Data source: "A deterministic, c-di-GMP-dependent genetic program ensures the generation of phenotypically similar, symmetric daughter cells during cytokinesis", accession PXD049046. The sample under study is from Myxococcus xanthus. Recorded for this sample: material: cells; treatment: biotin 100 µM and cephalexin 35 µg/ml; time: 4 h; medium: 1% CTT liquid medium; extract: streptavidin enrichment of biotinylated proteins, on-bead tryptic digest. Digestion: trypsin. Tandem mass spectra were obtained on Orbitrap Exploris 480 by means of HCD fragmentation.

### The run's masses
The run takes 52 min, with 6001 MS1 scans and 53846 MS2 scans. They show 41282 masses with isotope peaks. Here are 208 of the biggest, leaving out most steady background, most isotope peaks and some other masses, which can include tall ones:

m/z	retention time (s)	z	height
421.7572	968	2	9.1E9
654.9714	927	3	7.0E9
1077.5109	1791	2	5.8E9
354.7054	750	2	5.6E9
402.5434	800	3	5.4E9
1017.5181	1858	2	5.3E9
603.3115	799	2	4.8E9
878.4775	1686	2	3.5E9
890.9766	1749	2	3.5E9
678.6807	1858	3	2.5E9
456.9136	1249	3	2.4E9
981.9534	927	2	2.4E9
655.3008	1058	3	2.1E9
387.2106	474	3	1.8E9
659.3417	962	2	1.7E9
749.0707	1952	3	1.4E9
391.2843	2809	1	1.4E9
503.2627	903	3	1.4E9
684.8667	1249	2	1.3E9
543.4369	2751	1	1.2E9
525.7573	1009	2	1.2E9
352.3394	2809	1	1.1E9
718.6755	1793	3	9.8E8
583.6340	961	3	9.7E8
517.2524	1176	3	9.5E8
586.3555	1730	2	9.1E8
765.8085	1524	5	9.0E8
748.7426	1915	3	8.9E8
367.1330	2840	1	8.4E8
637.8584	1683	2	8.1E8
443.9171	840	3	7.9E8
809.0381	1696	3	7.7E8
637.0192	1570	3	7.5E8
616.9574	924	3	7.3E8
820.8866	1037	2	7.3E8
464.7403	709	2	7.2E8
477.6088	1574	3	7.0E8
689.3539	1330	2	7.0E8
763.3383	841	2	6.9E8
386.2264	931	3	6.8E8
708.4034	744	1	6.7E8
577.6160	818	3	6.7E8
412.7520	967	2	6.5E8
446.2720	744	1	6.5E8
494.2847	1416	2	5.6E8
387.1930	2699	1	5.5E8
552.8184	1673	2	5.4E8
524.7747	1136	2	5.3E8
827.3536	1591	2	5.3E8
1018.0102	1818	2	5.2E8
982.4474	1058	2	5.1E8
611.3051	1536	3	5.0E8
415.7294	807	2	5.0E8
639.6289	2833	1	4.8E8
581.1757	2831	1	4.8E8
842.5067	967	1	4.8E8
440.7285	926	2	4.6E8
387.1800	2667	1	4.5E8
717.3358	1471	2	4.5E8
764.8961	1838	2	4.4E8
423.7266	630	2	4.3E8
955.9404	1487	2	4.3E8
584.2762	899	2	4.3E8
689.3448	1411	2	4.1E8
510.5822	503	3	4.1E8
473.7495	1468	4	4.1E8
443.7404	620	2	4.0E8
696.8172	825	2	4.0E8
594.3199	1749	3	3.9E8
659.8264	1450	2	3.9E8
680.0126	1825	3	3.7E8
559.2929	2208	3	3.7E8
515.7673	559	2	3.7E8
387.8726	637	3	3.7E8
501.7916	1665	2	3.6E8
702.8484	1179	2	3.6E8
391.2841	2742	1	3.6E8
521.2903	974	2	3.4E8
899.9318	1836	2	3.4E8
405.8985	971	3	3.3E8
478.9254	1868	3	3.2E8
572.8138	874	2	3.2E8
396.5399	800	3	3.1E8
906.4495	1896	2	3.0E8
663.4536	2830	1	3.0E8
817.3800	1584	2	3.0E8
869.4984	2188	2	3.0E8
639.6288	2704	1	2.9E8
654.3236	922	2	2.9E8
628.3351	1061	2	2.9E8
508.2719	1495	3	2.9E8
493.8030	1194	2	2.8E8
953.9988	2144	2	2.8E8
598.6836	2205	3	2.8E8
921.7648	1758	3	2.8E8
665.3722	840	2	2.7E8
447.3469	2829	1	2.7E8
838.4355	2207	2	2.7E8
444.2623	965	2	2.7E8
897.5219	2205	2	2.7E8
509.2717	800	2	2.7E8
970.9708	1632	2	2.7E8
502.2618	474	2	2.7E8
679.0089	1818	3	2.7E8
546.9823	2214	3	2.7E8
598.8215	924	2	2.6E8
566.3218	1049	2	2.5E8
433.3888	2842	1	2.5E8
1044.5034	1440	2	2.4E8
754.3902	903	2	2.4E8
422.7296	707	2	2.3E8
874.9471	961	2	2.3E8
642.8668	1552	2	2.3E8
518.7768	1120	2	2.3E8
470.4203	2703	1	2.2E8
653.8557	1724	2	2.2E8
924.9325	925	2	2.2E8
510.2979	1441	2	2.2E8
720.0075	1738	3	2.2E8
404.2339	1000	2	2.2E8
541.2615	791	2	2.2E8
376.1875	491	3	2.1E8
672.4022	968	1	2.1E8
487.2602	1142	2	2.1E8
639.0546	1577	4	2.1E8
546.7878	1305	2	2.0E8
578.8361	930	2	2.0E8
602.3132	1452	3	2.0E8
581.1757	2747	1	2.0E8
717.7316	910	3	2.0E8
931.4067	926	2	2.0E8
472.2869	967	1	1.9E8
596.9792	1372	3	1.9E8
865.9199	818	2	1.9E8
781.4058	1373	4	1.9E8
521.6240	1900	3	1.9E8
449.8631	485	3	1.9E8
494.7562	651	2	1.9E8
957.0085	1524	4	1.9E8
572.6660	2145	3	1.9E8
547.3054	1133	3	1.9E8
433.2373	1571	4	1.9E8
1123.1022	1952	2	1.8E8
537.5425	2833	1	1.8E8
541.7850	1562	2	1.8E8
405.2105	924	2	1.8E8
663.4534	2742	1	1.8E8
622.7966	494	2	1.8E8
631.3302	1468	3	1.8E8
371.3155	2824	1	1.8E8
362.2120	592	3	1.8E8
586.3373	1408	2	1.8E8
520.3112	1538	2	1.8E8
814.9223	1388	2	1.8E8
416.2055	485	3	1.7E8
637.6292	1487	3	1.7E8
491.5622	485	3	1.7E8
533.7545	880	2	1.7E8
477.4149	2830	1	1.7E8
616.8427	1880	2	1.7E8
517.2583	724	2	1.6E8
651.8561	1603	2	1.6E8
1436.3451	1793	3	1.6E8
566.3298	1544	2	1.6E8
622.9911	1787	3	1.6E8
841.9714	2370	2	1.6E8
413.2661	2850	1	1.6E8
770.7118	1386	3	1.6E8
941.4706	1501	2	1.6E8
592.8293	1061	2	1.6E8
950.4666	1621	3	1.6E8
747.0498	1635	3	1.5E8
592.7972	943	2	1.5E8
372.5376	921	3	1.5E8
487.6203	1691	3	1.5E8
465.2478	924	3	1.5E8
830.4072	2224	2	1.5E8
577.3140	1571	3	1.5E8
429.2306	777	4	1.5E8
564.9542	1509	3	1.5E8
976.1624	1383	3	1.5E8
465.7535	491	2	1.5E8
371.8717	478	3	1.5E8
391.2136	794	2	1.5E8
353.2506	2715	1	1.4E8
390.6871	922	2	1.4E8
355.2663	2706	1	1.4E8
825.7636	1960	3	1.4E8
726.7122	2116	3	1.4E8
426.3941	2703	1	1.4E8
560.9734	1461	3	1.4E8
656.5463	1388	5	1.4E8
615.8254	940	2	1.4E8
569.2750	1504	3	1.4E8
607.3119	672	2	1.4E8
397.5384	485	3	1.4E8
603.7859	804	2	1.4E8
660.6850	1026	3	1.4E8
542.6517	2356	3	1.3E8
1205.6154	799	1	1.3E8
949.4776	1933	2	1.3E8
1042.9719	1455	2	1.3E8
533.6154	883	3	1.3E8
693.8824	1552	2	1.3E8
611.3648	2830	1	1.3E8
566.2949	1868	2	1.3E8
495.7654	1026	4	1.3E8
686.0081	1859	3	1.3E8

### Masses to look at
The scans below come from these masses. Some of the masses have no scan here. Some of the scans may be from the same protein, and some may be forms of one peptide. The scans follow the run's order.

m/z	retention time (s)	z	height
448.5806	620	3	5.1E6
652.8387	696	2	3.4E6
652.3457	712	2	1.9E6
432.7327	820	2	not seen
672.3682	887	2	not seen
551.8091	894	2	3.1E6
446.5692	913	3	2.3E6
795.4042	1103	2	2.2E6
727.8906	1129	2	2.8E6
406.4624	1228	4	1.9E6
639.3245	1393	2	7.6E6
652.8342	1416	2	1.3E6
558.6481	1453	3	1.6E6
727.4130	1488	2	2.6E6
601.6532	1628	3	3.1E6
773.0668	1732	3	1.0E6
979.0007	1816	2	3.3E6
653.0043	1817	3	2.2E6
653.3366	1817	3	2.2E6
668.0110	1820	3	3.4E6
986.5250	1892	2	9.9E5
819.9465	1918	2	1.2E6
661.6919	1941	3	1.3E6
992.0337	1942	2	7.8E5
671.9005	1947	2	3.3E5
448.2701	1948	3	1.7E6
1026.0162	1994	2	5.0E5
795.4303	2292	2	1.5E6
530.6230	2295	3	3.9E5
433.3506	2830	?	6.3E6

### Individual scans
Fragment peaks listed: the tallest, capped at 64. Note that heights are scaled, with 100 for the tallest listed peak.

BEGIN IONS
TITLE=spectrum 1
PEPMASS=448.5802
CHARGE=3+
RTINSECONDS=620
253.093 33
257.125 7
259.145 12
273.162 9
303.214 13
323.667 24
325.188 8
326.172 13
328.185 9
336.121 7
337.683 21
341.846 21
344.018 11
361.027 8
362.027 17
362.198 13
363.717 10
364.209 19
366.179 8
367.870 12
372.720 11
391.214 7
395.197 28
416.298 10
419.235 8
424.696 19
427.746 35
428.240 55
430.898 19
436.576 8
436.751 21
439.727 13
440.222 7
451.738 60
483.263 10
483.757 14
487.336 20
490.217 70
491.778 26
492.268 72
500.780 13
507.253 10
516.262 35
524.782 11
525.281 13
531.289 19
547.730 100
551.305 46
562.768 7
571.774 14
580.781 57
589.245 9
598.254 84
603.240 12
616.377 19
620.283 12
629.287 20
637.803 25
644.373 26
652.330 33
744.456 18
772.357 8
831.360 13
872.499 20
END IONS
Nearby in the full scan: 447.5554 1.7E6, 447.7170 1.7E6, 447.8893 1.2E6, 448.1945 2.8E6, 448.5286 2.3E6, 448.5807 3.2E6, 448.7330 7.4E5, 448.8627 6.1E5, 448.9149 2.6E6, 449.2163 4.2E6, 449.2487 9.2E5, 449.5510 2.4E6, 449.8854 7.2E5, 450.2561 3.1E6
Top hit: ELTQQQEALKR
Posterior probability: 0.99
Source protein: histidine kinase (MXAN_6735, Q1CXM1)
Ions assigned:
492.268 y8-NH3++
428.240 y7-NH3++
551.305 y9++
427.746 y7-H2O++
491.778 y8-H2O++
436.751 y7++
872.499 y7
487.336 y4
616.377 y5
364.209 y6-NH3++
326.172 b3-H2O
303.214 y2
500.780 y8++
367.870 y9+++
372.720 y6++
416.298 y3
363.717 y6-H2O++

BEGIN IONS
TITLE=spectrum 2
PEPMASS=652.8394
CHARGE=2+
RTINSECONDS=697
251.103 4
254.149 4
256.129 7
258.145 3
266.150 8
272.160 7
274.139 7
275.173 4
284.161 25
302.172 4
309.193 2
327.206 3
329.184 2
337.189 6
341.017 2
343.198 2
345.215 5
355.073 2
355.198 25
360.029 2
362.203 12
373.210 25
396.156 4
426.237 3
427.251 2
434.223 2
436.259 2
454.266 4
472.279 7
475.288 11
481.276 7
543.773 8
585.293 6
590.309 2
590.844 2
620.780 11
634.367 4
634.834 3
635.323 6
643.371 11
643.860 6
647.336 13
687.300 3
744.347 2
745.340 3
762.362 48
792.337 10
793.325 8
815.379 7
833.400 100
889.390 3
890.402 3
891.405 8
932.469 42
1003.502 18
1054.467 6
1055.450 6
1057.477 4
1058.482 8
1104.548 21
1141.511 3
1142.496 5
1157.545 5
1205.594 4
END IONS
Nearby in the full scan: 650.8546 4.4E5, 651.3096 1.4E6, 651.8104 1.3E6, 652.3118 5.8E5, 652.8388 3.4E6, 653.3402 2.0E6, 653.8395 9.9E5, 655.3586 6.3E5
Top hit: VTTAVAN[Deamidated]GDLSQK
Posterior probability: 0.99
Source protein: histidine kinase (MXAN_6735, Q1CXM1)
Ions assigned:
833.400 y8
762.362 y7
932.469 y9
355.198 b4-H2O
373.210 b4
284.161 b3-H2O
1104.548 y11
1003.502 y10
647.336 y6
362.203 y3
475.288 y4
543.773 y11-H2O++
272.160 internal-TAV
274.139 internal-TTA
472.279 b5
256.129 internal-TTA-H2O
815.379 y8-H2O
345.215 a4
454.266 b5-H2O
254.149 internal-TAV-H2O
275.173 y2
302.172 b3
1205.594 y12
258.145 y2-NH3
745.340 y7-NH3
590.309 y5
329.184 internal-LSQ
343.198 internal-TAVA
744.347 y7-H2O

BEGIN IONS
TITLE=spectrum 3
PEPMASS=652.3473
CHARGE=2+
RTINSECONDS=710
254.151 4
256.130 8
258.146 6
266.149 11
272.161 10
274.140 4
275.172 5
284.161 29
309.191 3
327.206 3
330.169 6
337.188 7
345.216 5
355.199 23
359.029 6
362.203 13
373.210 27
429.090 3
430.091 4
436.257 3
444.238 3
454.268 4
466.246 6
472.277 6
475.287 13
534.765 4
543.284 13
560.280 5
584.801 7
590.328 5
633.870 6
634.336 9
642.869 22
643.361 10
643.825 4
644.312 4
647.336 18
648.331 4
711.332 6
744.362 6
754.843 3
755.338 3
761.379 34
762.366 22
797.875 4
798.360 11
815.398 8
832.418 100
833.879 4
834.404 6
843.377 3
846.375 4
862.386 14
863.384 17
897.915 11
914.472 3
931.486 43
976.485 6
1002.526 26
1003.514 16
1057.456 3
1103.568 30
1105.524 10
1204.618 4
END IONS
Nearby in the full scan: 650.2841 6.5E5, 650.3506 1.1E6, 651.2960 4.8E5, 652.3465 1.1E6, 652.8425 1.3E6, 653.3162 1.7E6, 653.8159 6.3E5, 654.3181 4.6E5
Relative to scan 2, this peptide measures about 0.98 Da lighter. Shared peaks include scan 2's b4, b5, y2, y3, y4 and y6. Shifted by that mass: scan 2's y7 to 761.379, y8 to 832.418, y9 to 931.486, y10 to 1002.526, y11 to 1103.568.
Top hit: VTTAVANGDLSQK
Posterior probability: 0.99
Source protein: histidine kinase (MXAN_6735, Q1CXM1)
Ions assigned:
832.418 y8
931.486 y9
761.379 y7
1103.568 y11
284.161 b3-H2O
373.210 b4
1002.526 y10
355.199 b4-H2O
647.336 y6
362.203 y3
475.287 y4
543.284 y11-H2O++
272.161 internal-TAV
256.130 internal-TTA-H2O
815.398 y8-NH3
466.246 y9++
258.146 y2-NH3
472.277 b5
345.216 a4
275.172 y2
274.140 internal-TTA
454.268 b5-H2O
1204.618 y12
254.151 internal-TAV-H2O

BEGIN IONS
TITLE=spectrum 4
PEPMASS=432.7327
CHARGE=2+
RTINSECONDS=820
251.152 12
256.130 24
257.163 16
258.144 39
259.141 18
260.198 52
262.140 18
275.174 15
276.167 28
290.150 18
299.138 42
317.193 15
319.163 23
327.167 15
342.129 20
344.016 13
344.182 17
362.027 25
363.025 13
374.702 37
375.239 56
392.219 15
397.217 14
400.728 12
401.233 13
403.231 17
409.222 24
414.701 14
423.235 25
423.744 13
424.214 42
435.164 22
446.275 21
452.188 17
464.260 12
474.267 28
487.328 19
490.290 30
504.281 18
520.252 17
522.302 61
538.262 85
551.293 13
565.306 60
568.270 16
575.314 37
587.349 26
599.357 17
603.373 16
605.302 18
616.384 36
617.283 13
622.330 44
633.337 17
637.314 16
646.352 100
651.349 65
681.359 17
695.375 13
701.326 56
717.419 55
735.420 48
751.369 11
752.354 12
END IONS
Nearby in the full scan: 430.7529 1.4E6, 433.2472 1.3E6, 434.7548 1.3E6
Top hit: AFAAEVTR
Posterior probability: 0.95
Source protein: histidine kinase (MXAN_6735, Q1CXM1)
Ions assigned:
646.352 y6
375.239 y3
424.214 parent-NH3++
575.314 y5
276.167 y2
290.150 b3
259.141 y2-NH3
504.281 y4
397.217 y7++

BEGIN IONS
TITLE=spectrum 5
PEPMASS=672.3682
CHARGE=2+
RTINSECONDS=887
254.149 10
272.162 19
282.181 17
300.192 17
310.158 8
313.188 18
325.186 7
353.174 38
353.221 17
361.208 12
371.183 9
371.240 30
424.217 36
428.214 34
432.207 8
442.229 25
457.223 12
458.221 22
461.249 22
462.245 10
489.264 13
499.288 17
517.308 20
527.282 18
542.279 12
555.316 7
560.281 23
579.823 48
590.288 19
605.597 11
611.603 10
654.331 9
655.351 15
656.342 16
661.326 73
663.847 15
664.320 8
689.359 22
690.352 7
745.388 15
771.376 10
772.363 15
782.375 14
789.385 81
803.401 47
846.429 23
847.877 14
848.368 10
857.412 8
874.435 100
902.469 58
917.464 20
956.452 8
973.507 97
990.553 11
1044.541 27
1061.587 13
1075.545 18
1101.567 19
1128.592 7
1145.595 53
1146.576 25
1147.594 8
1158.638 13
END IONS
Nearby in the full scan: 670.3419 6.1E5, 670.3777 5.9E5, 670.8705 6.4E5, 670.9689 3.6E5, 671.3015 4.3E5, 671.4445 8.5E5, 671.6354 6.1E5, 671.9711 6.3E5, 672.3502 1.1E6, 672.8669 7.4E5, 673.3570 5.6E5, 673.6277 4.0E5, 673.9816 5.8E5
Top hit: VVTAVANGDLTQR
Posterior probability: 0.99
Source protein: histidine kinase (MXAN_6735, Q1CXM1)
Ions assigned:
874.435 y8
973.507 y9
1145.595 y11
803.401 y7
1044.541 y10
689.359 y6
517.308 y4
272.162 internal-VTA
353.221 b4-H2O
300.192 b3
282.181 b3-H2O
663.847 parent-NH3++
254.149 internal-VTA-H2O
857.412 y8-NH3

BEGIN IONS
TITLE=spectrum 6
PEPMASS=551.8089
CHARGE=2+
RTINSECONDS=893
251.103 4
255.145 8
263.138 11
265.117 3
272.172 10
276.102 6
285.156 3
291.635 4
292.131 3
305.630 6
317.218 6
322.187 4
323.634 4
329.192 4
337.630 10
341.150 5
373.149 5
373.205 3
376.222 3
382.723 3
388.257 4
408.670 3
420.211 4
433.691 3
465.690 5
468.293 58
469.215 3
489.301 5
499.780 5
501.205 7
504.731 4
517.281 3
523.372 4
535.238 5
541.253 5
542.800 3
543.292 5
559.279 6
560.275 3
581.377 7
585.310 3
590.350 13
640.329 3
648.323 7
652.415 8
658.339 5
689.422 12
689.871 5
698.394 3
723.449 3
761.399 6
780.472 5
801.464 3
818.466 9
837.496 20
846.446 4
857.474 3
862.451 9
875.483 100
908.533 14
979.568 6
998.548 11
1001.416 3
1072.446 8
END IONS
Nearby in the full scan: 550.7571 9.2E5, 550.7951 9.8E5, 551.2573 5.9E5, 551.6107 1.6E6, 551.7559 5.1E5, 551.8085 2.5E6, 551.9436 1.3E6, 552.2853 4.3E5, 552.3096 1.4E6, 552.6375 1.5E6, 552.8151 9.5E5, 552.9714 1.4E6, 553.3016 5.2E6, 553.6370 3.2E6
Top hit: NIGEVTTAVAK
Posterior probability: 0.99
Source protein: histidine kinase (MXAN_6735, Q1CXM1)
Ions assigned:
875.483 y9
590.350 y6
689.422 y7
818.466 y8
317.218 y3
543.292 parent-NH3++
489.301 y5
388.257 y4
857.474 y9-H2O
373.205 internal-VTTA
542.800 parent-H2O++
285.156 b3
Further peaks fit a co-eluting peptide: M[Oxidation]QSSSHAAGGAALPVPR, 3+, precursor 551.61. Ions: y2 272.172, b2 276.102, y4 468.293, y5 581.377, y6 652.415, y7 723.449, y8 780.472, y9 837.496, y10 908.533, y11 979.568, b11 1001.416, b12 1072.446

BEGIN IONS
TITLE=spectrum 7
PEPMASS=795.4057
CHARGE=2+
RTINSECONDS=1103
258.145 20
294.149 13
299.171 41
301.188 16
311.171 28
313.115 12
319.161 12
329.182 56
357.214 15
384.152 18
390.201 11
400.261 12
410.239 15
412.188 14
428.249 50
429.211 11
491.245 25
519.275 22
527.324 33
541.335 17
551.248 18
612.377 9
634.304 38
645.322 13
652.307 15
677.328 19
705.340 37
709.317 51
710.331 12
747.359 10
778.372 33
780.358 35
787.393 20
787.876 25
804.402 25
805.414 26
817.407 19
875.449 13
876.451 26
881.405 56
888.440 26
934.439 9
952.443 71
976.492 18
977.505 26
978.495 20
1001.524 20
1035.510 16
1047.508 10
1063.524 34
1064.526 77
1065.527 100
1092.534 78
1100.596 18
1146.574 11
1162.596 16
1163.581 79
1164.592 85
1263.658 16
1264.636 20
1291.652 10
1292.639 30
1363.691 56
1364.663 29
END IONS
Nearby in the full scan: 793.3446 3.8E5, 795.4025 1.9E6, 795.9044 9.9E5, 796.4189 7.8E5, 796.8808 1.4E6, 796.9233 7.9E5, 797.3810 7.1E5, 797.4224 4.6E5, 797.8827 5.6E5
Top hit: NIAEVSTAVAN[Deamidated]GDLSK
Posterior probability: 0.98
Source protein: histidine kinase (MXAN_6735, Q1CXM1)
Ions assigned:
299.171 b3
634.304 y6
705.340 y7
1063.524 y11
804.402 y8
519.275 y5
976.492 y10
1162.596 y12
875.449 y9

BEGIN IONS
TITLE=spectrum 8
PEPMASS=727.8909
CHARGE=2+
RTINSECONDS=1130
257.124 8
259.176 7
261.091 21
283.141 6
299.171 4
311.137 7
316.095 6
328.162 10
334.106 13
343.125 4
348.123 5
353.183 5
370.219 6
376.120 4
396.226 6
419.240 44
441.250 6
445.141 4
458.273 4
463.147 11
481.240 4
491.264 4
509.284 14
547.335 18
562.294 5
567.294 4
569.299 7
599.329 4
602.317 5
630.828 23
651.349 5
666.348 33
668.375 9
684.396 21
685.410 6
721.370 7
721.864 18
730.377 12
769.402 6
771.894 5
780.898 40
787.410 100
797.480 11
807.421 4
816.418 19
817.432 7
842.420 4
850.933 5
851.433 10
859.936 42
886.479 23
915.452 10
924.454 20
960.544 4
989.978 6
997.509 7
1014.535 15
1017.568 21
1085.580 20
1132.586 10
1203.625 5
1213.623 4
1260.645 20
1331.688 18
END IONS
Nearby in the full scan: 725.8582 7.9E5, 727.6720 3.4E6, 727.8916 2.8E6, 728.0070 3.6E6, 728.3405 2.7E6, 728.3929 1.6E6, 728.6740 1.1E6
Top hit: LGAQAQVPGAAGTWK
Posterior probability: 0.99
Source protein: histidine kinase (MXAN_6735, Q1CXM1)
Ions assigned:
787.410 y8
886.479 y9
1085.580 y11
1014.535 y10
328.162 internal-QAQ
668.375 b7
257.124 internal-GAQ
997.509 y10-NH3
569.299 b6
441.250 b5
769.402 y8-H2O
396.226 internal-AQVP
353.183 b4-NH3
562.294 y5
651.349 b7-NH3
1213.623 y12
491.264 y4
299.171 internal-AQV
Further peaks fit a co-eluting peptide: SDMESATQAGADGYIHKPFR, 3+, precursor 727.67. Ions: b3 334.106, y3 419.240, b4 463.147, y4 547.335, y5 684.396, y6 797.480, y7 960.544, y8 1017.568, y9 1132.586, y10 1203.625, y11 1260.645, y12 1331.688

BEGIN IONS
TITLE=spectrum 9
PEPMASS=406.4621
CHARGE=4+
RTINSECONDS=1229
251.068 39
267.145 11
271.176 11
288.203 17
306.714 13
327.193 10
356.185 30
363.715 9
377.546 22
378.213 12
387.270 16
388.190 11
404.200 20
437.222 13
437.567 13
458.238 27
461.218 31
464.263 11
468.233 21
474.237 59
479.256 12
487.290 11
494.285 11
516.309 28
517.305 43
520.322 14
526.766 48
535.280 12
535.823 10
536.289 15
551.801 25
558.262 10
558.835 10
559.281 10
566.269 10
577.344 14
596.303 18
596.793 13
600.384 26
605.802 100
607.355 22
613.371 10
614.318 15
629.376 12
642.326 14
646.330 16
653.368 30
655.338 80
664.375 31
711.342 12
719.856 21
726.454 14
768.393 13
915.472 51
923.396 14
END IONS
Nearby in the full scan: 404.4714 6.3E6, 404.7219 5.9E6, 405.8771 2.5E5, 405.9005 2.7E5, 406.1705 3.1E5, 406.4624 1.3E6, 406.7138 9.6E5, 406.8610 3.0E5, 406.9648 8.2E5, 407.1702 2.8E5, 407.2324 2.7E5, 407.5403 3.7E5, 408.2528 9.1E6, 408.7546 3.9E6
Top hit: LAEVGTHFDHEVLR
Posterior probability: 0.99
Source protein: histidine kinase (MXAN_6735, Q1CXM1)
Ions assigned:
605.802 y10++
655.338 y11++
915.472 y7
526.766 y8++
653.368 y5
516.309 y4
458.238 y7++
719.856 y12++
404.200 y10+++
288.203 y2
387.270 y3
646.330 y11-H2O++
437.222 y11+++
768.393 y6
596.793 y10-H2O++
711.342 y12-NH3++
271.176 y2-NH3
327.193 y5++

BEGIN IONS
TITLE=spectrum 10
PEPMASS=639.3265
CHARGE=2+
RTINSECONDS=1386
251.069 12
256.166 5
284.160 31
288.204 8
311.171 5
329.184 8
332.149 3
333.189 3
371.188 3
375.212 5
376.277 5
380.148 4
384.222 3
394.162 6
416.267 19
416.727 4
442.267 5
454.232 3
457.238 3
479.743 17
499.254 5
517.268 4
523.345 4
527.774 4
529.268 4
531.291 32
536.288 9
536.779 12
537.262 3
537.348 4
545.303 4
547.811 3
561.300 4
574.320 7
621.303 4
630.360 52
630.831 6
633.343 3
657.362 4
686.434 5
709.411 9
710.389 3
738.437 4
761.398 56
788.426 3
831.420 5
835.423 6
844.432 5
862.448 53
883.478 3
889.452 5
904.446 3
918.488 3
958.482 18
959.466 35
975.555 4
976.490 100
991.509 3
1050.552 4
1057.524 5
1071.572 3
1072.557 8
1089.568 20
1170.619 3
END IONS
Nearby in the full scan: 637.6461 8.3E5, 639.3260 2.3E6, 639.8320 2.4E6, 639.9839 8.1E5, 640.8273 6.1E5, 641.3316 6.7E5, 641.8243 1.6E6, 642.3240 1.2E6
Top hit: STINTMVDQLR
Posterior probability: 0.99
Source protein: histidine kinase (MXAN_6735, Q1CXM1)
Ions assigned:
976.490 y8
761.398 y6
862.448 y7
630.360 y5
959.466 y8-NH3
531.291 y4
284.160 b3-H2O
1089.568 y9
416.267 y3
958.482 y8-H2O
479.743 y8-H2O++
536.779 y9-NH3++
536.288 y9-H2O++
329.184 internal-TIN
1072.557 y9-NH3
288.204 y2
844.432 y7-H2O
311.171 internal-TIN-H2O
499.254 b5-H2O
517.268 b5
1071.572 y9-H2O

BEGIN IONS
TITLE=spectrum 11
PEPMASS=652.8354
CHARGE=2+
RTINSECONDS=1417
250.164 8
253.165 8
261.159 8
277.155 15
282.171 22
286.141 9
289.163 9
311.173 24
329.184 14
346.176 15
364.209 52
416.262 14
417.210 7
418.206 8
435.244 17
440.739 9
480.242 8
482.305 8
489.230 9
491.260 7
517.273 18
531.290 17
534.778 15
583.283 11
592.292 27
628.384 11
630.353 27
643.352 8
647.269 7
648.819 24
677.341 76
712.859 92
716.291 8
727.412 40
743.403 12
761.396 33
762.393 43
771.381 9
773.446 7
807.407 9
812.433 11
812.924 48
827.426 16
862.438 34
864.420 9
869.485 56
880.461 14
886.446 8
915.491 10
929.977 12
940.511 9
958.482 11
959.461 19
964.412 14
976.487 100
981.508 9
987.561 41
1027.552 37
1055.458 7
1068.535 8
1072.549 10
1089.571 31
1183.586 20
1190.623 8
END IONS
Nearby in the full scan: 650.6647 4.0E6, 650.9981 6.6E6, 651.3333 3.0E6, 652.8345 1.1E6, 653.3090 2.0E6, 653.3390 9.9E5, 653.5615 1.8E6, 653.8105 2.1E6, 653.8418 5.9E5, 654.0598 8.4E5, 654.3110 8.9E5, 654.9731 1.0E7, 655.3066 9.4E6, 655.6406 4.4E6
Top hit: NTINTMVDQLR
Posterior probability: 0.99
Source protein: histidine kinase (MXAN_6735, Q1CXM1)
Ions assigned:
976.487 y8
862.438 y7
761.396 y6
1089.571 y9
630.353 y5
311.173 b3-H2O
959.461 y8-NH3
531.290 y4
329.184 b3
416.262 y3
958.482 y8-H2O
1072.549 y9-NH3
480.242 y8-NH3++
1190.623 y10

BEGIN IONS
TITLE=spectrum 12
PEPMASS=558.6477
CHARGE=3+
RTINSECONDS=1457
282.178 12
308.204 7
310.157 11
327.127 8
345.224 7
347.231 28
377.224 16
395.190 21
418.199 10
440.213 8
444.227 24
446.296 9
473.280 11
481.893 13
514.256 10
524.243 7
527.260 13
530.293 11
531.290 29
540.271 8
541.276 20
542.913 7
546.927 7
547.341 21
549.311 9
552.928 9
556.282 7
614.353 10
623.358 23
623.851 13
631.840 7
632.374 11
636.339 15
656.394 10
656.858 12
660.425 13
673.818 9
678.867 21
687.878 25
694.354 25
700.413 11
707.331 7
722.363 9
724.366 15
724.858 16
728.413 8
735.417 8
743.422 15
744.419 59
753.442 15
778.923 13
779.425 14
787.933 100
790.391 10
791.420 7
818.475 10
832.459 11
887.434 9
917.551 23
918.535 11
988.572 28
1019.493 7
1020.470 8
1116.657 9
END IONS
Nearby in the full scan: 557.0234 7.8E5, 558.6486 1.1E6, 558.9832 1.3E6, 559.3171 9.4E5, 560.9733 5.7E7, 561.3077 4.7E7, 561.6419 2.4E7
Top hit: VSLEEKAEQLTVISK
Posterior probability: 0.99
Source protein: histidine kinase (MXAN_6735, Q1CXM1)
Ions assigned:
787.933 y14++
744.419 y13++
347.231 y3
988.572 y9
687.878 y12++
623.358 y11++
547.341 y5
678.867 y12-H2O++
779.425 y14-NH3++
778.923 y14-H2O++
660.425 y6
282.178 b3-H2O
614.353 y11-H2O++
1116.657 y10
446.296 y4
735.417 y13-H2O++
540.271 b5-H2O

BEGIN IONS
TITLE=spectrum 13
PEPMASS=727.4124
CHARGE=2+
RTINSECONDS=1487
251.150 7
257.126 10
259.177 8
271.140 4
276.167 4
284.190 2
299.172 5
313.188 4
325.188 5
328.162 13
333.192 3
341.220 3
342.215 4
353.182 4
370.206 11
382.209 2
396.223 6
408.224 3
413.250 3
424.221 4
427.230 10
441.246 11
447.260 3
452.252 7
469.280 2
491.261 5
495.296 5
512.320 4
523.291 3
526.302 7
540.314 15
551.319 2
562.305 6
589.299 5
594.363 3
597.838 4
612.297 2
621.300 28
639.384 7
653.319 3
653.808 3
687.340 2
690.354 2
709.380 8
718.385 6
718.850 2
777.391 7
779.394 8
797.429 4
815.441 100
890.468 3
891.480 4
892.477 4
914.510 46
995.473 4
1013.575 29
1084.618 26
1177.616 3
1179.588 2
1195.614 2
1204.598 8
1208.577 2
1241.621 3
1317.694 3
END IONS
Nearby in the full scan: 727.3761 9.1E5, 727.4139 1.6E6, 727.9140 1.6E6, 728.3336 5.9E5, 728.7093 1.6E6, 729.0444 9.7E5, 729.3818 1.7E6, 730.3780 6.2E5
Top hit: LGAQAVVPGVAGTWK
Posterior probability: 0.99
Source protein: histidine kinase (MXAN_6735, Q1CXM1)
Ions assigned:
815.441 y8
914.510 y9
1013.575 y10
1084.618 y11
540.314 b6
328.162 internal-GAQA
441.246 b5
370.206 b4
257.126 internal-GAQ
639.384 b7
718.385 y7
491.261 y4
325.188 internal-PGVA
299.172 internal-QAV
512.320 a6
353.182 b4-NH3
797.429 y8-H2O
424.221 b5-NH3
597.838 y12-H2O++
271.140 internal-AQA
342.215 a4
523.291 b6-NH3
413.250 a5
333.192 y2
408.224 y8++
382.209 internal-PGVAG

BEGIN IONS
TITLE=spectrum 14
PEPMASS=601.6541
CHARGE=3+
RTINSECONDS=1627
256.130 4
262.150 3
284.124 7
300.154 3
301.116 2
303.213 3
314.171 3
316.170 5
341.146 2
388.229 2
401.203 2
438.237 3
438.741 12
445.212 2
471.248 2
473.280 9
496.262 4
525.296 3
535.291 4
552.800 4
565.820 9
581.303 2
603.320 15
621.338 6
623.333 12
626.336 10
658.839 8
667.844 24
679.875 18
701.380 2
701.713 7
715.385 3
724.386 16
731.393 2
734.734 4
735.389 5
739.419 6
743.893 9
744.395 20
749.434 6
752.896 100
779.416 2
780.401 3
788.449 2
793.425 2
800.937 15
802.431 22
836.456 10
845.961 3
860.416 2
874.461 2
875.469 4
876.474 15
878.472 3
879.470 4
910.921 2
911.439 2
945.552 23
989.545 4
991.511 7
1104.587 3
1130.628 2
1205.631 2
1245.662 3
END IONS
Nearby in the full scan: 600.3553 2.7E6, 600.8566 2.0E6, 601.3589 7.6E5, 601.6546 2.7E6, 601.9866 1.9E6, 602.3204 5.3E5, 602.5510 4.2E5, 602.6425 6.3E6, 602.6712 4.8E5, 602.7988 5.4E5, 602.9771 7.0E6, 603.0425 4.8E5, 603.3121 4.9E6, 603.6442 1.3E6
Top hit: MALEIDGQPVKGEFLR
Posterior probability: 0.99
Source protein: histidine kinase (MXAN_6735, Q1CXM1)
Ions assigned:
945.552 y8
744.395 y13++
679.875 y12++
800.937 y14++
603.320 y5-H2O
623.333 y11++
836.456 y15++
473.280 y8++
565.820 y10++
749.434 y6
621.338 y5
735.389 y13-H2O++
316.170 b3
1245.662 y11
314.171 internal-ALE
1130.628 y10
445.212 b4
301.116 internal-DGQ
471.248 internal-LEID

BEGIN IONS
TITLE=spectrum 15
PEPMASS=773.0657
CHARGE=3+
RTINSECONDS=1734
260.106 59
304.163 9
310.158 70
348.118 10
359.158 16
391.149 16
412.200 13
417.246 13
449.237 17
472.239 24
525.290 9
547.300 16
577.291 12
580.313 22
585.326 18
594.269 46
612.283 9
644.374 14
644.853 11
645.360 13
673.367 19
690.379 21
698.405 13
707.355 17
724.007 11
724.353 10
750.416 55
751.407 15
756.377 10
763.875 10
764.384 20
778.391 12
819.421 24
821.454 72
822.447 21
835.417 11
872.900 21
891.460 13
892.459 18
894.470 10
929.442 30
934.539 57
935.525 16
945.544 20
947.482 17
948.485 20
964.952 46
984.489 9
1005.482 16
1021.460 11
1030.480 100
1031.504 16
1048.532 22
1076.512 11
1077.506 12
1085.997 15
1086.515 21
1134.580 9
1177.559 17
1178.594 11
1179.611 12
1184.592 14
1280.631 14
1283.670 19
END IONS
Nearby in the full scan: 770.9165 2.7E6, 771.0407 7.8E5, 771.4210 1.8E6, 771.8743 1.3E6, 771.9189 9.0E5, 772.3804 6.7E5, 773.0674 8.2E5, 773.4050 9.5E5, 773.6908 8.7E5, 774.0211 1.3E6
Top hit: TEQLLLQSQDLTQELQSQSK
Posterior probability: 0.90
Source protein: histidine kinase (MXAN_6735, Q1CXM1)
Ions assigned:
472.239 b4
819.421 y7
1048.532 y9
690.379 y6
948.485 y8 iso1
585.326 b5
449.237 y4
947.482 y8
1031.504 y9-NH3
359.158 b3
698.405 b6
577.291 y5
Further peaks fit a co-eluting peptide: MQMALESVDHTAASIEEEAEK, 3+, precursor 773.69. Ions: b2 260.106, b3 391.149, y9 1005.482, y10 1076.512, y11 1177.559

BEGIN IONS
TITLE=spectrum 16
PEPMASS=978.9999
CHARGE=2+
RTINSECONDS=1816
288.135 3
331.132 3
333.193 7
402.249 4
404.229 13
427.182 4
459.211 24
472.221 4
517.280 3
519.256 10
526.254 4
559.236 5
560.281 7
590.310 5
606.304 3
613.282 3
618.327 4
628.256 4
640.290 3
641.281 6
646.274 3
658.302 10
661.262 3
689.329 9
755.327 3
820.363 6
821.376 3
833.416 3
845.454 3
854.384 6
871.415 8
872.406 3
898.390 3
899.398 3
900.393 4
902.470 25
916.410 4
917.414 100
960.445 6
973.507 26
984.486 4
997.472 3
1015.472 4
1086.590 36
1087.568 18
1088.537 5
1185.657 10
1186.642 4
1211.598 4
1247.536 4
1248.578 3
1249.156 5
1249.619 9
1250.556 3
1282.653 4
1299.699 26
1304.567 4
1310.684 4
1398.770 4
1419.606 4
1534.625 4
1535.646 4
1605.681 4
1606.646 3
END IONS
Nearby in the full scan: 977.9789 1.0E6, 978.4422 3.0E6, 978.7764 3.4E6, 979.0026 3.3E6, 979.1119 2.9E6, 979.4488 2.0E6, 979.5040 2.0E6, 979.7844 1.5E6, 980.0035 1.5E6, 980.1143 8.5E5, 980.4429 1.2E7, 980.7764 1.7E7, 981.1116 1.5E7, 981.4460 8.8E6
Top hit: DLTDNVNVLAGNLTDQVR
Posterior probability: 0.99
Source protein: histidine kinase (MXAN_6735, Q1CXM1)
Ions assigned:
1086.590 y10
973.507 y9
1299.699 y12
902.470 y8
658.302 b6
1185.657 y11
871.415 b8
641.281 b6-NH3
854.384 b8-NH3
559.236 b5
427.182 b4-H2O
618.327 y5
1398.770 y13
402.249 y3
845.454 y7
640.290 b6-H2O
517.280 y4
755.327 b7-NH3

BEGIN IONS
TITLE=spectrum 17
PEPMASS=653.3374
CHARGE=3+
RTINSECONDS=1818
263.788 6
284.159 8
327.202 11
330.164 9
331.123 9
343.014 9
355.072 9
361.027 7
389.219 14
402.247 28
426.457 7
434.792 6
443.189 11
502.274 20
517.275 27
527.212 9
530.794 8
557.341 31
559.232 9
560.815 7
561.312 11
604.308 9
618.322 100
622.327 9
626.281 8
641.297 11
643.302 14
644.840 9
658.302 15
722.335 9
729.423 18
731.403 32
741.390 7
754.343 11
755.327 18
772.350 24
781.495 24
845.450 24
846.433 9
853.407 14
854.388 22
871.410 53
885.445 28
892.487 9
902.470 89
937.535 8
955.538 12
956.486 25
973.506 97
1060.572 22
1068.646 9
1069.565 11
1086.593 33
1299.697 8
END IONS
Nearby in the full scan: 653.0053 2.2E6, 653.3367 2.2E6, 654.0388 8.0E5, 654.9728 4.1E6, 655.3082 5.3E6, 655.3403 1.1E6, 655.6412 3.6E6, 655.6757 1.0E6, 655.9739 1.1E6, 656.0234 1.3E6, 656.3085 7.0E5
Top hit: DLTDNVNVLAGNLTDQVR at M+1
Posterior probability: 0.99
Source protein: histidine kinase (MXAN_6735, Q1CXM1)
Ions assigned:
618.322 y5
973.506 y9
902.470 y8
871.410 b8
1086.593 y10
731.403 y6
402.247 y3
885.445 y8-NH3
517.275 y4
956.486 y9-NH3
772.350 b7
845.450 y7
854.388 b8-NH3
755.327 b7-NH3
658.302 b6
853.407 b8-H2O
1069.565 y10-NH3
327.202 internal-NVL
754.343 b7-H2O
443.189 internal-DNVN
559.232 b5
330.164 b3
331.123 internal-TDN
1299.697 y12

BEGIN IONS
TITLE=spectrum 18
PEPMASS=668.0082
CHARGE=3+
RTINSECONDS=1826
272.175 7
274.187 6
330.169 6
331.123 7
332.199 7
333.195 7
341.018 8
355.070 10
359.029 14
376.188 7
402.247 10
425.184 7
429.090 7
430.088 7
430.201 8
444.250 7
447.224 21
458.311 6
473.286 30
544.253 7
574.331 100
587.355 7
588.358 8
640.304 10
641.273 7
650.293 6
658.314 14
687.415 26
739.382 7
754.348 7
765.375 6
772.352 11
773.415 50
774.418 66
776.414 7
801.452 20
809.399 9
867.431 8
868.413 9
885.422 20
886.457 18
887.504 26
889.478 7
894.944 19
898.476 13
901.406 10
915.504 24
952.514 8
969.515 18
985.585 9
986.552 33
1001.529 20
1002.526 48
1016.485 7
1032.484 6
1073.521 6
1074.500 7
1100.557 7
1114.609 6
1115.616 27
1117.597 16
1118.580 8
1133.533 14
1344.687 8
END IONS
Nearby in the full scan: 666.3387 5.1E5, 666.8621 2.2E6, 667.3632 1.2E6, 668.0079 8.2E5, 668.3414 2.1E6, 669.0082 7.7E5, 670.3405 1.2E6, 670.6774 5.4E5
Top hit: DLTDNVNLMANNLTAQVR
Posterior probability: 0.99
Source protein: histidine kinase (MXAN_6735, Q1CXM1)
Ions assigned:
574.331 y5
986.552 y9
473.286 y4
687.415 y6
915.504 y8
885.422 b8
801.452 y7
969.515 y9-NH3
1117.597 y10
658.314 b6
898.476 y8-NH3
772.352 b7
402.247 y3
640.304 b6-H2O
868.413 b8-NH3
867.431 b8-H2O
1344.687 y12
1016.485 b9
641.273 b6-NH3
754.348 b7-H2O
1100.557 y10-NH3
274.187 y2
330.169 b3
Further peaks fit a co-eluting peptide: AFLDIGEEGLIR, 2+, precursor 666.86. Ions: b3 332.199, b4 447.224, y4 458.311, y5 587.355, y7 773.415, y9 1001.529, y10 1114.609

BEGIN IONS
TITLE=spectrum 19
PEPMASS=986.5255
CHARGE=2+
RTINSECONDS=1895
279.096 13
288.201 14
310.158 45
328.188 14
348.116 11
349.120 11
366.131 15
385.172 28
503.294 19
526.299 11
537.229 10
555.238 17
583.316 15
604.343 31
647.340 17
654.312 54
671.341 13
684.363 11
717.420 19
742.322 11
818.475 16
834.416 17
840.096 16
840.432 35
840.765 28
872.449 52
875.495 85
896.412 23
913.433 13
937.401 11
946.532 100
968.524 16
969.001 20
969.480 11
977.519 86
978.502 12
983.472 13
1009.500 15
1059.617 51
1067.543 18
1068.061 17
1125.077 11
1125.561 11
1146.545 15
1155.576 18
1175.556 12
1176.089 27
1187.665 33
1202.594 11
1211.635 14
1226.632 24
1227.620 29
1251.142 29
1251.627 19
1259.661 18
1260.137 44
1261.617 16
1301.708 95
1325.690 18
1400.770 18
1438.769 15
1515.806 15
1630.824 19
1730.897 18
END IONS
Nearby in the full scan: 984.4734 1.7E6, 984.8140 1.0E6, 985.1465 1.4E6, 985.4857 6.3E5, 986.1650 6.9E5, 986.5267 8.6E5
Top hit: QLTDNVNQLAGTLTSQLR
Posterior probability: 0.99
Source protein: histidine kinase (MXAN_6735, Q1CXM1)
Ions assigned:
946.532 y9
1301.708 y12
977.519 parent-H2O++
875.495 y8
654.312 b6-NH3
1059.617 y10
1187.665 y11
604.343 y5
896.412 b8-NH3
717.420 y6
503.294 y4
1730.897 y16
1400.770 y13
555.238 b5-NH3
818.475 y7
1009.500 b9-NH3
288.201 y2
671.341 b6
913.433 b8

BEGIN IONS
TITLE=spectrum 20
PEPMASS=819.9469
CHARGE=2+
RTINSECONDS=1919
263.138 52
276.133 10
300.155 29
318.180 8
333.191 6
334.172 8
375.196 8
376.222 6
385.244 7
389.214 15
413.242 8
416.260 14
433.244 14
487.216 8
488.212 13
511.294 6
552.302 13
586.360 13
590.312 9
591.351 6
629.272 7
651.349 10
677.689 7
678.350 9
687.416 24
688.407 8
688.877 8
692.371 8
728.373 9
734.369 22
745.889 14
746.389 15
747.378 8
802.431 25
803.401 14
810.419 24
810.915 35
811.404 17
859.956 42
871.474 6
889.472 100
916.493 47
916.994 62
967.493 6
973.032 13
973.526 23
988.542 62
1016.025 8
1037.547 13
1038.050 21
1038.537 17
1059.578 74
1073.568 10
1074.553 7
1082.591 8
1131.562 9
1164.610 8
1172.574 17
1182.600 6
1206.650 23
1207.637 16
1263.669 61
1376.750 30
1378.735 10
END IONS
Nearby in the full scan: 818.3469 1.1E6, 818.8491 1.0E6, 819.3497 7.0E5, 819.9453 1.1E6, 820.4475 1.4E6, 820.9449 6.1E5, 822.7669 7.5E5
Top hit: YVLGFAVSDTGIGIAR
Posterior probability: 0.99
Source protein: histidine kinase (MXAN_6735, Q1CXM1)
Ions assigned:
889.472 y9
1059.578 y11
988.542 y10
1263.669 y13
263.138 b2
1376.750 y14
687.416 y7
1206.650 y12
416.260 y4
433.244 b4
586.360 y6
651.349 b6
276.133 internal-GFA
318.180 internal-LGF
688.877 y14++
376.222 b3

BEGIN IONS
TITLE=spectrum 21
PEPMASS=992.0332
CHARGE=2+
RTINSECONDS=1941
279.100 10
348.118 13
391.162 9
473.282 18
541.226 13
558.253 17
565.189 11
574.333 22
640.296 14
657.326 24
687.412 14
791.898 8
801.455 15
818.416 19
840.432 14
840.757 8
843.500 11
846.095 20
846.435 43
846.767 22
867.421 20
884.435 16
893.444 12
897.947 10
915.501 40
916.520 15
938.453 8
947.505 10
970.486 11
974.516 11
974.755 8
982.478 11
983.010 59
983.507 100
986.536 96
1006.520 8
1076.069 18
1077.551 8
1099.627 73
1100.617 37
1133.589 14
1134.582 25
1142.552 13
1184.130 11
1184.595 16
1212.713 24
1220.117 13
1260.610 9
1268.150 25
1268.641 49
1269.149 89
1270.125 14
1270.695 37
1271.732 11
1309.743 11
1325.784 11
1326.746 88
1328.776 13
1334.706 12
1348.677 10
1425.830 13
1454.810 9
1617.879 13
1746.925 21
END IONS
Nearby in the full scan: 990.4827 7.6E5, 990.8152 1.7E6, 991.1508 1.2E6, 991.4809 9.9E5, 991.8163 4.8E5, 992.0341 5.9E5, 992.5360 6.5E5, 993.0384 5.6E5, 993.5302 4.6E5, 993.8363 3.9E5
Top hit: DLTNNVNLLANNLTAQVR
Posterior probability: 0.99
Source protein: histidine kinase (MXAN_6735, Q1CXM1)
Ions assigned:
983.507 parent-NH3++
986.536 y9
1326.746 y12
1099.627 y10
983.010 parent-H2O++
915.501 y8
657.326 b6
1212.713 y11
574.333 y5
867.421 b8-NH3
473.282 y4
558.253 b5
884.435 b8
801.455 y7
687.412 y6
640.296 b6-NH3
541.226 b5-NH3
1425.830 y13
1309.743 y12-NH3

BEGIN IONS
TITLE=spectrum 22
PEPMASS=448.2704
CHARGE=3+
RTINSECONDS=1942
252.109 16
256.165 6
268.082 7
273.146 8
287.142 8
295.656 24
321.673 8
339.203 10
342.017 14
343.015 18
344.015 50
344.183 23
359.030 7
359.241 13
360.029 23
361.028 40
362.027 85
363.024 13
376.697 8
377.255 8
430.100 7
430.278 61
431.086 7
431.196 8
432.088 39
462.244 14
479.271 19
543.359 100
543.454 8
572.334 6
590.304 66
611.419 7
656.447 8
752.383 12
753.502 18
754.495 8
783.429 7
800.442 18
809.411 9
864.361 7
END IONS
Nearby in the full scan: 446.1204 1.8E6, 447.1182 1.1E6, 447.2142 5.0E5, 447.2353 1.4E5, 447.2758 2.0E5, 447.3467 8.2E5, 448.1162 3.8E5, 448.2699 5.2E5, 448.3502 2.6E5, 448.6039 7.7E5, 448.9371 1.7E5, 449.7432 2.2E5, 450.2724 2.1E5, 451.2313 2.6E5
Top hit: GGHPLQPLLAALR
Posterior probability: 0.99
Source protein: histidine kinase (MXAN_6735, Q1CXM1)
Ions assigned:
543.359 y5
590.304 b6
430.278 y4
295.656 b6++
344.183 b7++
753.502 y7
800.442 b8
252.109 b3
462.244 b5
359.241 y3
339.203 internal-PLQ
287.142 b6-NH3++
656.447 y6
377.255 y7++
256.165 internal-LAA

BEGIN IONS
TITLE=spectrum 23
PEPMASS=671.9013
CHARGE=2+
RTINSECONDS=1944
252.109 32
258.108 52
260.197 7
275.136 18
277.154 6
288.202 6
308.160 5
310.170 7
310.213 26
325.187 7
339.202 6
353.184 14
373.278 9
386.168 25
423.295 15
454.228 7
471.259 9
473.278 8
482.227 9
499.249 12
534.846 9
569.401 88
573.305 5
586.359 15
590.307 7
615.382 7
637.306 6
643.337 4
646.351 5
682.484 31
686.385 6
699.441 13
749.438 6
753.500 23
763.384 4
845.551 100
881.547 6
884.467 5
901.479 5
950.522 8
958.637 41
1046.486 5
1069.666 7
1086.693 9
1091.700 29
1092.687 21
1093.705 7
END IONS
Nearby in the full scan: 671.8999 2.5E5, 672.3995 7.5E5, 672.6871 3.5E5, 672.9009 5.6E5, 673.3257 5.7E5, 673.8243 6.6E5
The same neutral mass as scan 22, in a different charge state and at about the same time. Shared peaks include scan 22's b3, b6 and y7.
Top hit: GGHPLQPLLAALR
Posterior probability: 0.90
Source protein: histidine kinase (MXAN_6735, Q1CXM1)
Ions assigned:
252.109 b3
1091.700 y10
753.500 y7
590.307 b6
881.547 y8
288.202 y2

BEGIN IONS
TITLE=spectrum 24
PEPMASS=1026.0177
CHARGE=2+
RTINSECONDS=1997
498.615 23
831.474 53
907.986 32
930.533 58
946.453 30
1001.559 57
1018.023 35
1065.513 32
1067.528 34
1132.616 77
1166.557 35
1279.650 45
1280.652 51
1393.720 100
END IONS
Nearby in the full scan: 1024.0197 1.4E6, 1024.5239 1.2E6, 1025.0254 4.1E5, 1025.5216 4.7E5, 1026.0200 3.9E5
Top hit: DLTDNVNFMAVNLTTQVR
Posterior probability: 0.90
Source protein: histidine kinase (MXAN_6735, Q1CXM1)
Ions assigned:
1393.720 y12
1132.616 y10
930.533 y8
1001.559 y9
831.474 y7

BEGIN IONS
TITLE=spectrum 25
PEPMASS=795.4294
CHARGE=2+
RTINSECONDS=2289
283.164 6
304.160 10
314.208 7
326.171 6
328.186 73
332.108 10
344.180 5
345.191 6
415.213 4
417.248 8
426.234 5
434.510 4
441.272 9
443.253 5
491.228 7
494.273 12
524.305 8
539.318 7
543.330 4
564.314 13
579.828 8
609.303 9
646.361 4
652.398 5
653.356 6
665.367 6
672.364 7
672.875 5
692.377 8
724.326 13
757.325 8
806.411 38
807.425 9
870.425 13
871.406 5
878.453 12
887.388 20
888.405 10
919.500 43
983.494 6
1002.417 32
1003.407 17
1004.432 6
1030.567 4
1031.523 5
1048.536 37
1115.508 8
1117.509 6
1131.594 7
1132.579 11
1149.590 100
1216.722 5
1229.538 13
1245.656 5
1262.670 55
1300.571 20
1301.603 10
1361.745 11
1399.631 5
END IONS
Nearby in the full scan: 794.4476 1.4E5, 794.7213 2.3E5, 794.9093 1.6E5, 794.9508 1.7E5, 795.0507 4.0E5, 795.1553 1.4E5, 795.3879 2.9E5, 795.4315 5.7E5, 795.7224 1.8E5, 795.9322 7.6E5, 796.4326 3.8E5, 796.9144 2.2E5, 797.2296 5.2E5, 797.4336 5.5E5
Top hit: DIVLTELNQFIER
Posterior probability: 0.99
Source protein: histidine kinase (MXAN_6735, Q1CXM1)
Ions assigned:
1149.590 y9
328.186 b3
1262.670 y10
919.500 y7
806.411 y6
1048.536 y8
564.314 y4
1361.745 y11
1132.579 y9-NH3
304.160 y2
441.272 b4
524.305 b5-H2O
692.377 y5
417.248 y3
314.208 internal-VLT
1131.594 y9-H2O
672.364 y11-H2O++
326.171 internal-LTE-H2O
653.356 b6-H2O
1245.656 y10-NH3
1031.523 y8-NH3
344.180 internal-LTE
443.253 internal-VLTE
Further peaks fit a co-eluting peptide: SDEPSLQLLVANLDYDDYVGR, 3+, precursor 794.72. Ions: b3 332.108, y4 494.273, y5 609.303, y6 724.326, b8 870.425, y7 887.388, y8 1002.417, y9 1115.508, y10 1229.538

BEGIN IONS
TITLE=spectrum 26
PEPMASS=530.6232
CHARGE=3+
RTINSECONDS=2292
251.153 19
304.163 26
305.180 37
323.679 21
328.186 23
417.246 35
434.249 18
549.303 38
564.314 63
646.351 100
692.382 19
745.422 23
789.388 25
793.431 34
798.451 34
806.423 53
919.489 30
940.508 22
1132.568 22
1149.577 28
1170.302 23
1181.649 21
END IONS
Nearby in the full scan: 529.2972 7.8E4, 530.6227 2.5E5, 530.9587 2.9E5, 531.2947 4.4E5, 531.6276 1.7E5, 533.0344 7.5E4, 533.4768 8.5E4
Same neutral mass as scan 25, at another charge and at about the same time. Recurring here: scan 25's b3, y2, y3, y4, y5, y6, y7 and y9.
Top hit: DIVLTELNQFIER
Posterior probability: 0.99
Source protein: histidine kinase (MXAN_6735, Q1CXM1)
Ions assigned:
564.314 y4
806.423 y6
417.246 y3
919.489 y7
1149.577 y9
304.163 y2
789.388 y6-NH3
328.186 b3
1132.568 y9-NH3
692.382 y5
Further peaks fit a co-eluting peptide: TSLVHLFFPPFTGK, 3+, precursor 530.96. Ions: y3 305.180, y5 549.303, y6 646.351, b7 798.451

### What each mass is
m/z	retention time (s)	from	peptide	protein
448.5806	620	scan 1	ELTQQQEALKR	histidine kinase (Q1CXM1)
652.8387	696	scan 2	VTTAVAN[Deamidated]GDLSQK	histidine kinase (Q1CXM1)
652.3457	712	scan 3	VTTAVANGDLSQK	histidine kinase (Q1CXM1)
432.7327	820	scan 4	AFAAEVTR	histidine kinase (Q1CXM1)
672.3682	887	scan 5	VVTAVANGDLTQR	histidine kinase (Q1CXM1)
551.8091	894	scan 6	NIGEVTTAVAK	histidine kinase (Q1CXM1)
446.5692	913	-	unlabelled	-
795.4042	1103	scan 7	NIAEVSTAVAN[Deamidated]GDLSK	histidine kinase (Q1CXM1)
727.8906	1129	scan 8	LGAQAQVPGAAGTWK	histidine kinase (Q1CXM1)
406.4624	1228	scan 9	LAEVGTHFDHEVLR	histidine kinase (Q1CXM1)
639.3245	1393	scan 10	STINTMVDQLR	histidine kinase (Q1CXM1)
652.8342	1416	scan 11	NTINTMVDQLR	histidine kinase (Q1CXM1)
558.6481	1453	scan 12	VSLEEKAEQLTVISK	histidine kinase (Q1CXM1)
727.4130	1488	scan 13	LGAQAVVPGVAGTWK	histidine kinase (Q1CXM1)
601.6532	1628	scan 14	MALEIDGQPVKGEFLR	histidine kinase (Q1CXM1)
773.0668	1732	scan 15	TEQLLLQSQDLTQELQSQSK	histidine kinase (Q1CXM1)
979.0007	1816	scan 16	DLTDNVNVLAGNLTDQVR	histidine kinase (Q1CXM1)
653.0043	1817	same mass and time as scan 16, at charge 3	DLTDNVNVLAGNLTDQVR	histidine kinase (Q1CXM1)
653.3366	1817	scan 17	DLTDNVNVLAGNLTDQVR at M+1	histidine kinase (Q1CXM1)
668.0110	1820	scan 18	DLTDNVNLMANNLTAQVR	histidine kinase (Q1CXM1)
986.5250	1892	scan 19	QLTDNVNQLAGTLTSQLR	histidine kinase (Q1CXM1)
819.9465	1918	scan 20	YVLGFAVSDTGIGIAR	histidine kinase (Q1CXM1)
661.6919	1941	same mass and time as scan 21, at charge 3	DLTNNVNLLANNLTAQVR	histidine kinase (Q1CXM1)
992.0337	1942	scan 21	DLTNNVNLLANNLTAQVR	histidine kinase (Q1CXM1)
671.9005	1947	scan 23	GGHPLQPLLAALR	histidine kinase (Q1CXM1)
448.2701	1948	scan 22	GGHPLQPLLAALR	histidine kinase (Q1CXM1)
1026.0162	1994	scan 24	DLTDNVNFMAVNLTTQVR	histidine kinase (Q1CXM1)
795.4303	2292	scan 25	DIVLTELNQFIER	histidine kinase (Q1CXM1)
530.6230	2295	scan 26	DIVLTELNQFIER	histidine kinase (Q1CXM1)
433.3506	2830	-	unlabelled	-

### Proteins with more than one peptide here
- Scans 1, 2, 3, 4, 5, 6, 7, 8, 9, 10, 11, 12, 13, 14, 15, 16, 17, 18, 19, 20, 21, 22, 23, 24, 25 and 26: 22 peptides of histidine kinase (MXAN_6735, Q1CXM1). These scans cover residues 91-103, 207-222, 269-302, 438-452, 471-481, 659-671, 714-728, 821-838, 913-930, 961-979, 1005-1022, 1027-1039, 1053-1063, 1465-1482, 1697-1727, 1758-1772, 1849-1861, 1919-1932 and 1936-1951 of its 2478 residues.